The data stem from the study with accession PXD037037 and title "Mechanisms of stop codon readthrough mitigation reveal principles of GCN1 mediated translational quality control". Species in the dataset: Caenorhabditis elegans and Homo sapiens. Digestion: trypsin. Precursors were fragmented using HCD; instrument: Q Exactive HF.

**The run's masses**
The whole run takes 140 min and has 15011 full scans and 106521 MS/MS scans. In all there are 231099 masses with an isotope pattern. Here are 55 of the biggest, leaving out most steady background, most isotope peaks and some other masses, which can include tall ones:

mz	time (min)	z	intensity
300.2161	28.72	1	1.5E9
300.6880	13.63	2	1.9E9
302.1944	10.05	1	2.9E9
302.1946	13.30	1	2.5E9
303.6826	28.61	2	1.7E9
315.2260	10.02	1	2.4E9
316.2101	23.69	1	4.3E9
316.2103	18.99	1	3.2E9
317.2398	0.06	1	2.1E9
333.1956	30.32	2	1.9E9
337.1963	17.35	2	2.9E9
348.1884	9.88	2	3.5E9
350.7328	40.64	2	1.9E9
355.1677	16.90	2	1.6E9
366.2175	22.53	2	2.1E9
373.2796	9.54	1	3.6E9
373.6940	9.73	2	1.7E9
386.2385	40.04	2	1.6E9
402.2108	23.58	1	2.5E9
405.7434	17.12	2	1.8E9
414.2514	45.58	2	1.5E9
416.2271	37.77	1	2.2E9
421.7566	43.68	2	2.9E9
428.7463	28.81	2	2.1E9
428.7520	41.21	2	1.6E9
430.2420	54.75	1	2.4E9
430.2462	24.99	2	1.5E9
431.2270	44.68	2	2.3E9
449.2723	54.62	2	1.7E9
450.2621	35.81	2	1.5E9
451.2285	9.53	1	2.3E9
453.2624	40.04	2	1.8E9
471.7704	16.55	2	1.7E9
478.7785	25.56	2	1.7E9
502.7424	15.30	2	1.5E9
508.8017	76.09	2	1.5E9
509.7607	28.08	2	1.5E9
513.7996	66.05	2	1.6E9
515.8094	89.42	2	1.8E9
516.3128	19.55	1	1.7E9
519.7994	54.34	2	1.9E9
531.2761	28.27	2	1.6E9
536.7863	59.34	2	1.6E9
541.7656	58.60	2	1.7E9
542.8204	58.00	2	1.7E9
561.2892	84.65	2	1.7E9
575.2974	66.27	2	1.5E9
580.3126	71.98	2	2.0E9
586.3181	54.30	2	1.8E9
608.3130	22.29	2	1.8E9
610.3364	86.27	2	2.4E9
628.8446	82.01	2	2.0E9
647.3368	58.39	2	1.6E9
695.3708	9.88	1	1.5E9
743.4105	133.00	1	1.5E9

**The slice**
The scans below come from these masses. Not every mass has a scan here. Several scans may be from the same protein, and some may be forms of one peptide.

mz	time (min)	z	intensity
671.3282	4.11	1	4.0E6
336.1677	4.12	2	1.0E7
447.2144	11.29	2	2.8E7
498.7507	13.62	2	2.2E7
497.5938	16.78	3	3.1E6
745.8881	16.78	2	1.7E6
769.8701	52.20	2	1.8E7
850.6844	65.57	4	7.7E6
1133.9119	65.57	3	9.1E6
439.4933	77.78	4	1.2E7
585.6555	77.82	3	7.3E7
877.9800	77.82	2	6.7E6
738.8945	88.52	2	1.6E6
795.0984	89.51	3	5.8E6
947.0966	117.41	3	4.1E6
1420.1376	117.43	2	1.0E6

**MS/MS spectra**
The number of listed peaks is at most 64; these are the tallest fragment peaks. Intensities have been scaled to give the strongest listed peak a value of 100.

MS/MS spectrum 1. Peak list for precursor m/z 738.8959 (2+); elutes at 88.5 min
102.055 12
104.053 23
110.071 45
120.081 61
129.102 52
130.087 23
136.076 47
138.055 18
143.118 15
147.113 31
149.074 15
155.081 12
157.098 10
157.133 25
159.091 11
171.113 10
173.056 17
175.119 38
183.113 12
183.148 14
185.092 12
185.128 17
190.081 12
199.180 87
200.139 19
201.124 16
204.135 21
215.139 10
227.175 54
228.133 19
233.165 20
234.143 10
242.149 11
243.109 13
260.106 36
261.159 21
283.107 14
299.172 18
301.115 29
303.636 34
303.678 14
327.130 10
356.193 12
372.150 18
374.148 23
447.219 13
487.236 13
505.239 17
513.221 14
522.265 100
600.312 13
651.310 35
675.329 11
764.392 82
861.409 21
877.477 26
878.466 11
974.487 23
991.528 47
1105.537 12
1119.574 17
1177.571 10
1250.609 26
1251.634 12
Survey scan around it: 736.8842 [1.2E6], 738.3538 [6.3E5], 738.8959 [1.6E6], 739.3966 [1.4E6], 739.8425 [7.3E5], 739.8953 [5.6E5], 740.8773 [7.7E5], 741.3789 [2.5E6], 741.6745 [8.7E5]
Labelled peaks: [(175.119, "y_1"), (522.265, "y_4"), (651.310, "y_5"), (764.392, "y_6"), (877.477, "y_7"), (991.528, "y_8"), (1119.574, "y_9"), (1250.609, "y_10"), (227.175, "b_2"), (600.312, "b_5"), (505.239, "y_4-NH3"), (974.487, "y_8-NH3"), (199.180, "a_2"), (157.098, "PS-CO internal"), (185.092, "PS internal"), (200.139, "NI-CO internal"), (228.133, "NI internal"), (243.109, "QN internal"), (260.106, "MQ internal"), (356.193, "QNI internal"), (374.148, "MQN internal"), (487.236, "IMQN internal"), (102.055, "imm. E"), (104.053, "imm. M"), (136.076, "imm. Y")]
Ranking:
  LIMQNILEPSYR (very strong, 99%)
Likely interfering peptide: DGQAMLWDLNEGK (2+), giving y_1 147.113, b_2 173.056, y_2 204.135, b_3 301.115, b_4 372.150, y_4 447.219, y_6 675.329, y_7 861.409, y_9 1105.537

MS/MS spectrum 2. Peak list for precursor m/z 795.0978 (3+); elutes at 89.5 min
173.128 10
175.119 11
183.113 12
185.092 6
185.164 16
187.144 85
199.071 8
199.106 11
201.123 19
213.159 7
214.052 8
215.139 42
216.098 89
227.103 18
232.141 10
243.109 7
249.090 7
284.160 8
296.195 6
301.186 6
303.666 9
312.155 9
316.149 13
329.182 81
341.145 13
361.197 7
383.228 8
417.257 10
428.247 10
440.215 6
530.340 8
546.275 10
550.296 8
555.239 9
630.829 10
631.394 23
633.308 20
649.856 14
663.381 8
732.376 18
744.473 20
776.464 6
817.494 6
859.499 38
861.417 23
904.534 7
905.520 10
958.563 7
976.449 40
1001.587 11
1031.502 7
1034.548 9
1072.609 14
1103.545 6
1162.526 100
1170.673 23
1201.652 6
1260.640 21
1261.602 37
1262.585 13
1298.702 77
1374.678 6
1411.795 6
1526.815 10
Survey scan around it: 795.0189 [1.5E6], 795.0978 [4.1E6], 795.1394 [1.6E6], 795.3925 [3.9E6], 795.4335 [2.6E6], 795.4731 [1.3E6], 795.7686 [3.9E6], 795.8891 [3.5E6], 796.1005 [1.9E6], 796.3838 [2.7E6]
Labelled peaks: [(175.119, "y_1"), (232.141, "y_2"), (417.257, "y_3"), (530.340, "y_4"), (631.394, "y_5"), (744.473, "y_6"), (859.499, "y_7"), (958.563, "y_8"), (1072.609, "y_9"), (1201.652, "y_10"), (1298.702, "y_11"), (649.856, "y_11²⁺"), (1411.795, "y_12"), (1526.815, "y_13"), (215.139, "b_2"), (187.144, "a_2"), (316.149, "TVD internal"), (329.182, "QTV internal"), (341.145, "PEN internal"), (428.247, "ILSN internal"), (440.215, "PENV internal"), (555.239, "PENVD internal")]
Ranking:
  TILSNQTVDIPENVDITLK[+57.0215]GR (strong, 90%)

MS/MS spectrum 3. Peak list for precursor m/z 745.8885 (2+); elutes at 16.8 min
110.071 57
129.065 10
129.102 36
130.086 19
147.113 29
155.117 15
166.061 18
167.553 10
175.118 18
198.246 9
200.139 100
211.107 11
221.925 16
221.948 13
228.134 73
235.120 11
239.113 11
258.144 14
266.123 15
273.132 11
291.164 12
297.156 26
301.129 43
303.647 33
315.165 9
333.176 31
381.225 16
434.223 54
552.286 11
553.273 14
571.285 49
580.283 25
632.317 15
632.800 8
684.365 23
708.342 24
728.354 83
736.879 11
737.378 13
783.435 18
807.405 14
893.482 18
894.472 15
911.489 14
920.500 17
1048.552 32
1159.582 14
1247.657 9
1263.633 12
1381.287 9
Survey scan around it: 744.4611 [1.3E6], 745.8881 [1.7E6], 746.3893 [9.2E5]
Labelled peaks: [(147.113, "y_1"), (333.176, "y_3"), (434.223, "y_4"), (571.285, "y_5"), (684.365, "y_6"), (783.435, "y_7"), (911.489, "y_8"), (1048.552, "y_9"), (1263.633, "y_11"), (632.317, "y_11²⁺"), (228.134, "b_2"), (315.165, "b_3"), (580.283, "b_5"), (708.342, "b_6"), (807.405, "b_7"), (920.500, "b_8"), (129.102, "y_1-H2O"), (130.086, "y_1-NH3"), (258.144, "y_2-H2O"), (553.273, "y_5-H2O"), (893.482, "y_8-H2O"), (894.472, "y_8-NH3"), (1159.582, "y_10-NH3"), (211.107, "b_2-NH3"), (297.156, "b_3-H2O"), (200.139, "a_2"), (552.286, "a_5"), (736.879, "precursor-H2O²⁺"), (737.378, "precursor-NH3²⁺"), (239.113, "HT internal"), (266.123, "QH internal"), (110.071, "imm. H")]
Ranking:
  NLSQHQVIHTGEK (very strong, 99%)

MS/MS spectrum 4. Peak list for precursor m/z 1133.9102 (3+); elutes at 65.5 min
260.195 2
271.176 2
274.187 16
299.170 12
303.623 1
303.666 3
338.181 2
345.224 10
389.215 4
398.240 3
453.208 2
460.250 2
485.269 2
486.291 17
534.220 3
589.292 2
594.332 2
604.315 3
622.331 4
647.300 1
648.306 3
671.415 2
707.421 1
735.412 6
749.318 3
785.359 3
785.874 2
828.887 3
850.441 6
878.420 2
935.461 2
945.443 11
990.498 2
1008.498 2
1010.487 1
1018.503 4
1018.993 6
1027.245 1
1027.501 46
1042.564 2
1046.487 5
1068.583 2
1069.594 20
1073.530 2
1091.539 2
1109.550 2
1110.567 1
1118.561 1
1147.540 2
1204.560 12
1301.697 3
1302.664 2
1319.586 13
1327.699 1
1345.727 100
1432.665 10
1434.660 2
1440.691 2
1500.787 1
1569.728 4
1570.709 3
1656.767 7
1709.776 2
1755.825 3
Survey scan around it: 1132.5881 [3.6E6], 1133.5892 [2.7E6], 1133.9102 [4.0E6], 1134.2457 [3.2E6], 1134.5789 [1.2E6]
Labelled peaks: [(990.498, "y_8"), (1345.727, "y_11"), (945.443, "b_9"), (1327.699, "y_11-H2O"), (299.170, "AIN internal")]
Ranking:
  TC[+57.0215]PVESLSAINQVEALNNLNKLNSALC[+57.0215]NRR at M+1 (very weak, 20%)
  QERLSPEVAPPAHRRPDHSGGSPSPPTSEPAR (very weak, 15%)
More than one sequence is compatible with the scan.

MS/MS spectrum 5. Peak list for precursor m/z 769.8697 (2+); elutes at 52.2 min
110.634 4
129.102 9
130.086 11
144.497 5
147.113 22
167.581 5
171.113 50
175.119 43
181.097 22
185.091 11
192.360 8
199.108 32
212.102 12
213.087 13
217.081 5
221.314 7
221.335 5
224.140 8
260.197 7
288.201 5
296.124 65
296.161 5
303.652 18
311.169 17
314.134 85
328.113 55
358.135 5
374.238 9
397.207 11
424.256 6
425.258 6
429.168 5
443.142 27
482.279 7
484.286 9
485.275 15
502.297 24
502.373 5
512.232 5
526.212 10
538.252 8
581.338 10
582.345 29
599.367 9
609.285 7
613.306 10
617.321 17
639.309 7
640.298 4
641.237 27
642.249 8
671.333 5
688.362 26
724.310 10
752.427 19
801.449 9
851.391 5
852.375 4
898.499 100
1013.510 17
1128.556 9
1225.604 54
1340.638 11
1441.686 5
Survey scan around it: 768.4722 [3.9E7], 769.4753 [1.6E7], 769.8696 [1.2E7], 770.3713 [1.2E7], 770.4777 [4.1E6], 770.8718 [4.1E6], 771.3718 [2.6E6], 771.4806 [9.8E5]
Labelled peaks: [(147.113, "y_1"), (260.197, "y_2"), (374.238, "y_3"), (502.297, "y_4"), (617.321, "y_5"), (688.362, "y_6"), (801.449, "y_7"), (898.499, "y_8"), (1013.510, "y_9"), (1128.556, "y_10"), (1225.604, "y_11"), (613.306, "y_11²⁺"), (1340.638, "y_12"), (1441.686, "y_13"), (199.108, "b_2"), (314.134, "b_3"), (526.212, "b_5"), (641.237, "b_6"), (851.391, "b_8"), (129.102, "y_1-H2O"), (130.086, "y_1-NH3"), (484.286, "y_4-H2O"), (485.275, "y_4-NH3"), (671.333, "y_6-NH3"), (181.097, "b_2-H2O"), (296.124, "b_3-H2O"), (171.113, "a_2"), (185.091, "DP-CO internal"), (213.087, "DP internal"), (217.081, "TD internal"), (328.113, "DPD internal"), (358.135, "DQN internal"), (397.207, "DPLA internal"), (443.142, "DPDD internal"), (538.252, "PDDPL internal"), (609.285, "PDDPLA internal"), (639.309, "PLADQN internal")]
Ranking:
  PTDPDDPLADQNIK (very strong, 99%)

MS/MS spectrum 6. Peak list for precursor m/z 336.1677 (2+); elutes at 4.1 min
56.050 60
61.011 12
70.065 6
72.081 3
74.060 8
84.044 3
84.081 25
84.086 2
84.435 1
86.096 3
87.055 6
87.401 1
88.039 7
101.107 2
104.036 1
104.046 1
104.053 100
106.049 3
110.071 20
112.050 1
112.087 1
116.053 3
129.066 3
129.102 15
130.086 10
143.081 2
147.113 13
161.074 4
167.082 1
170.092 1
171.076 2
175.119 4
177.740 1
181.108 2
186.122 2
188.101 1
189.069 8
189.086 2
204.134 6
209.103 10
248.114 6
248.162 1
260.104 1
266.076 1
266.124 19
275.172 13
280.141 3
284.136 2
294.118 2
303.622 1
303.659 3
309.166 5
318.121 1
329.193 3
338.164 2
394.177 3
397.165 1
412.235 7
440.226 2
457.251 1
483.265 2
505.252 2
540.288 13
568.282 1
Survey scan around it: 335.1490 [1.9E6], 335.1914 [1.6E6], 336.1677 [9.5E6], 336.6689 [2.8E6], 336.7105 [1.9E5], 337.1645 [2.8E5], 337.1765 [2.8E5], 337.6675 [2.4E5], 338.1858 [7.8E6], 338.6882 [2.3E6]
Labelled peaks: [(147.113, "y_1"), (204.134, "y_2"), (275.172, "y_3"), (483.265, "y_5"), (540.288, "y_6"), (189.069, "b_2"), (260.104, "b_3"), (397.165, "b_4"), (129.102, "y_1-H2O"), (130.086, "y_1-NH3"), (186.122, "y_2-H2O"), (161.074, "a_2"), (129.066, "GA internal"), (181.108, "AH-CO internal"), (209.103, "AH internal"), (266.124, "GAH internal"), (280.141, "AHA internal"), (84.081, "imm. K-NH3"), (101.107, "imm. K"), (104.053, "imm. M"), (110.071, "imm. H")]
Ranking:
  MGAHAGK (very strong, 99%)

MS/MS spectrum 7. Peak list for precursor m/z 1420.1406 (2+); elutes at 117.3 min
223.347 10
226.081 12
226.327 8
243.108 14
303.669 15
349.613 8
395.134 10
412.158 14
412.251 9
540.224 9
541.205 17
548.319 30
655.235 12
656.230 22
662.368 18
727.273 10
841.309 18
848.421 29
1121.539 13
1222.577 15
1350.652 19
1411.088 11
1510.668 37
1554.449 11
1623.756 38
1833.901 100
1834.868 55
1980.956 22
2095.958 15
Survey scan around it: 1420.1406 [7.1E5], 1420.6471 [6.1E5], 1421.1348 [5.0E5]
Labelled peaks: [(548.319, "y_4"), (662.368, "y_5"), (848.421, "y_7"), (1121.539, "y_9"), (1222.577, "y_10"), (1350.652, "y_11"), (1510.668, "y_12"), (1623.756, "y_13"), (1833.901, "y_15"), (1980.956, "y_16"), (2095.958, "y_17"), (243.108, "b_2"), (226.081, "b_2-NH3"), (412.158, "b_3-NH3"), (540.224, "b_4-H2O"), (541.205, "b_4-NH3"), (655.235, "b_5-H2O"), (656.230, "b_5-NH3"), (727.273, "b_6-NH3"), (841.309, "b_7-H2O")]
Ranking:
  QNWEDADFPILC[+57.0215]QTC[+57.0215]LGENPYIR (very strong, 99%)

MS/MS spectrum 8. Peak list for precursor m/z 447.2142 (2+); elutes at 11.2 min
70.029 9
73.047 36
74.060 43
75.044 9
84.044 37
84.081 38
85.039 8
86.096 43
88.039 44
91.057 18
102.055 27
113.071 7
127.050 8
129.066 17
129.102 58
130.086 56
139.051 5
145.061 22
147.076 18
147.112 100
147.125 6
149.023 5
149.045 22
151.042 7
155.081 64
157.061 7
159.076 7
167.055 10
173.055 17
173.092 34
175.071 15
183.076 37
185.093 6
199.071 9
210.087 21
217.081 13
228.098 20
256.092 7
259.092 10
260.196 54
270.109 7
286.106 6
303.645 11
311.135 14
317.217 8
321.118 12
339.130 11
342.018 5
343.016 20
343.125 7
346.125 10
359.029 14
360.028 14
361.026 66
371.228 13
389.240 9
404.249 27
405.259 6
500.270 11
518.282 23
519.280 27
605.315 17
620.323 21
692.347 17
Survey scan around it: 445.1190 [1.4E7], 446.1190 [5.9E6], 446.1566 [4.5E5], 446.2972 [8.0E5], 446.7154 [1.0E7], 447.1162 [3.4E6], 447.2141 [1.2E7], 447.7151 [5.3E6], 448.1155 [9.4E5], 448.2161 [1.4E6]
Labelled peaks: [(147.112, "y_1"), (260.196, "y_2"), (317.217, "y_3"), (404.249, "y_4"), (519.280, "y_5"), (620.323, "y_6"), (173.055, "b_2"), (129.102, "y_1-H2O"), (130.086, "y_1-NH3"), (256.092, "b_3-H2O"), (88.039, "a_1"), (145.061, "a_2"), (74.060, "imm. T"), (84.081, "imm. K-NH3"), (86.096, "imm. L/I")]
Ranking:
  DGTTDSGIK (very strong, 99%)

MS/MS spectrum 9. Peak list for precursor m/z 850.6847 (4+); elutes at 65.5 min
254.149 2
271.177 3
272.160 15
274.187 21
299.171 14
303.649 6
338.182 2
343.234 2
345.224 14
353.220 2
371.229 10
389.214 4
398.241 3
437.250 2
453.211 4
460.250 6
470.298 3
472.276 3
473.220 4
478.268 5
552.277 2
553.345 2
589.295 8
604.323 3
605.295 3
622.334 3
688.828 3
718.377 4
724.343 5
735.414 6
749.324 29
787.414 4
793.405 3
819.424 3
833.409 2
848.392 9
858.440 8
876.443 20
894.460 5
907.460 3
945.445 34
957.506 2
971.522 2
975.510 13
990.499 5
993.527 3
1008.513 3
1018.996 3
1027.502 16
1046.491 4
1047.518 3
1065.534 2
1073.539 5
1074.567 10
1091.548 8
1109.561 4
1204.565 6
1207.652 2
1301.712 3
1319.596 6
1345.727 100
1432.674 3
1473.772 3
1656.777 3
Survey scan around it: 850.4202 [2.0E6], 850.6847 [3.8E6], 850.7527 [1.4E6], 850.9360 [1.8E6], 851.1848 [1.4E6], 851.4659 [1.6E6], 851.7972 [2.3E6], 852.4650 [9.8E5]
Labelled peaks: [(605.295, "y_4"), (718.377, "y_5"), (876.443, "y_7"), (990.499, "y_8"), (787.414, "y_13²⁺"), (945.445, "b_9"), (858.440, "y_7-H2O")]
Ranking:
  TC[+57.0215]PVESLSAINQVEALNNLN[+0.9840]KLNSALC[+57.0215]NRR (very weak, 20%)
  TC[+57.0215]PVESLSAINQVEALNN[+0.9840]LNKLNSALC[+57.0215]NRR (very weak, 15%)
  TC[+57.0215]PVESLSAINQVEALNNLNKLNSALC[+57.0215]NRR at M+1 (very weak, 10%)
  VLC[+57.0215]HRASVFYRVGWPLPAIEVDFPEGIDR at M+1 (very weak, 5%)

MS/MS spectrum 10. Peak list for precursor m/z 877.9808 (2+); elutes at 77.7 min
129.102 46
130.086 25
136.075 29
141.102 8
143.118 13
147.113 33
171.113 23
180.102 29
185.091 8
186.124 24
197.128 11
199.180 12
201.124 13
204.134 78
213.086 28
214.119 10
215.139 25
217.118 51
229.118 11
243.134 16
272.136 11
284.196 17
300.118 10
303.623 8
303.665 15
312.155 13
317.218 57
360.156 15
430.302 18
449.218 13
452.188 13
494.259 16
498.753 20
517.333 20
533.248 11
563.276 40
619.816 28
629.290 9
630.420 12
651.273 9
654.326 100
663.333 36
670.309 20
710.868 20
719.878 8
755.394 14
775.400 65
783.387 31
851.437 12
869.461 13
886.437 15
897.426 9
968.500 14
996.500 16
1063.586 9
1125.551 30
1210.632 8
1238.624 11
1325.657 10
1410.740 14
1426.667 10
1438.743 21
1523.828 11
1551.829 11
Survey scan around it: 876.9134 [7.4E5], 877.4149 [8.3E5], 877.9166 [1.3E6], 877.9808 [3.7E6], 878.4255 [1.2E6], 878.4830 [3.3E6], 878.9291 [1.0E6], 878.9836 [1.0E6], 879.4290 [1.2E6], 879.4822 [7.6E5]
Labelled peaks: [(147.113, "y_1"), (204.134, "y_2"), (317.218, "y_3"), (430.302, "y_4"), (517.333, "y_5"), (630.420, "y_6"), (272.136, "b_2"), (533.248, "b_4"), (670.309, "b_5"), (783.387, "b_6"), (897.426, "b_7"), (449.218, "b_7²⁺"), (996.500, "b_8"), (498.753, "b_8²⁺"), (1125.551, "b_9"), (563.276, "b_9²⁺"), (1238.624, "b_10"), (619.816, "b_10²⁺"), (1325.657, "b_11"), (663.333, "b_11²⁺"), (1438.743, "b_12"), (719.878, "b_12²⁺"), (1551.829, "b_13"), (129.102, "y_1-H2O"), (130.086, "y_1-NH3"), (186.124, "y_2-H2O"), (654.326, "b_11-H2O²⁺"), (710.868, "b_12-H2O²⁺"), (755.394, "a_6"), (968.500, "a_8"), (1210.632, "a_10"), (1410.740, "a_12"), (1523.828, "a_13"), (869.461, "precursor-NH3²⁺"), (143.118, "LG-CO internal"), (171.113, "LG internal"), (201.124, "LS internal"), (214.119, "NV internal"), (215.139, "EL-CO internal"), (229.118, "VE internal"), (243.134, "EL internal"), (284.196, "LLG internal")]
Ranking:
  RDFNHINVELSLLGK (very strong, 99%)

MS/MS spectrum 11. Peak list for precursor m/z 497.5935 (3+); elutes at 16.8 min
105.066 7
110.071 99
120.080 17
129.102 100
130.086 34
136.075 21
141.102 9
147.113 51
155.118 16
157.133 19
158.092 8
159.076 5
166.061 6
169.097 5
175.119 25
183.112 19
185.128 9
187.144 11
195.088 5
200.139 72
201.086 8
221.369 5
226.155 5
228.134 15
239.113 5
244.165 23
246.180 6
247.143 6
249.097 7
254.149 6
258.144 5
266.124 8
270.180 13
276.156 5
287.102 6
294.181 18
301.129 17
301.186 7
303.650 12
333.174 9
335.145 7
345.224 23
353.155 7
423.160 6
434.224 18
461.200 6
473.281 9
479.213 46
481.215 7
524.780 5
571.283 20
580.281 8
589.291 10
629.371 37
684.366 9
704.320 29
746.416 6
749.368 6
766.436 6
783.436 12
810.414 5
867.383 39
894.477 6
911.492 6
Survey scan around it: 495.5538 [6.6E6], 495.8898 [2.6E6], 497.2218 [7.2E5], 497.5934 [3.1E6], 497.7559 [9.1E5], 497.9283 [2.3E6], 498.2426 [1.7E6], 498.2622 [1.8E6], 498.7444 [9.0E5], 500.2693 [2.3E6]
The same neutral mass as scan 3, in a different charge state and at about the same time. The peaks in common include that scan's b_5, y_1, y_3, y_4, y_5, y_6, y_7 and y_8.
Labelled peaks: [(147.113, "y_1"), (276.156, "y_2"), (333.174, "y_3"), (434.224, "y_4"), (571.283, "y_5"), (684.366, "y_6"), (783.436, "y_7"), (911.492, "y_8"), (524.780, "y_9²⁺"), (228.134, "b_2"), (580.281, "b_5"), (129.102, "y_1-H2O"), (130.086, "y_1-NH3"), (258.144, "y_2-H2O"), (200.139, "a_2"), (335.145, "SQH-H2O internal"), (353.155, "SQH internal"), (481.215, "SQHQ internal"), (110.071, "imm. H")]
Ranking:
  NLSQHQVIHTGEK (very strong, 99%)

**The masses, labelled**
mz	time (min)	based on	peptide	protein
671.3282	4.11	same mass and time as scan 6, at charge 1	MGAHAGK	RBM22
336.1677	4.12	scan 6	MGAHAGK	RBM22
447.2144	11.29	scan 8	DGTTDSGIK	RBM22
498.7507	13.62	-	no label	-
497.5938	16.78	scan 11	NLSQHQVIHTGEK	ZNF689
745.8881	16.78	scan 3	NLSQHQVIHTGEK	ZNF689
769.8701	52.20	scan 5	PTDPDDPLADQNIK	RBM22
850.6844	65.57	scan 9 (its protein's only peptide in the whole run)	TC[+57.0215]PVESLSAINQVEALNNLN[+0.9840]KLNSALC[+57.0215]NRR (only a guess)	BIRC6, if the peptide is right (rests on one peptide)
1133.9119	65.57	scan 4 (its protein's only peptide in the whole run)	TC[+57.0215]PVESLSAINQVEALNNLNKLNSALC[+57.0215]NRR at M+1 (only a guess)	BIRC6, if the peptide is right (rests on one peptide)
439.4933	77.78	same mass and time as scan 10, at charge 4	RDFNHINVELSLLGK	RPL9
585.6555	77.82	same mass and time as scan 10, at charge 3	RDFNHINVELSLLGK	RPL9
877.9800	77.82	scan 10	RDFNHINVELSLLGK	RPL9
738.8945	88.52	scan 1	LIMQNILEPSYR	SLC25A43
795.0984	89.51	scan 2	TILSNQTVDIPENVDITLK[+57.0215]GR	RPL9
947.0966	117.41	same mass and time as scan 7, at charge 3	QNWEDADFPILC[+57.0215]QTC[+57.0215]LGENPYIR	RBM22
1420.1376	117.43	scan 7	QNWEDADFPILC[+57.0215]QTC[+57.0215]LGENPYIR	RBM22

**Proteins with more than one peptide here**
- Scans 2 and 10: 2 peptides of Large ribosomal subunit protein uL6 (RPL9, P32969, Homo sapiens). These scans cover residues 3-23 and 36-50 of its 192 residues.
- Scans 5, 6, 7 and 8: 4 peptides of Pre-mRNA-splicing factor RBM22 (RBM22, Q9NW64, Homo sapiens). These scans cover residues 13-35, 186-199, 316-324 and 410-416 of its 420 residues.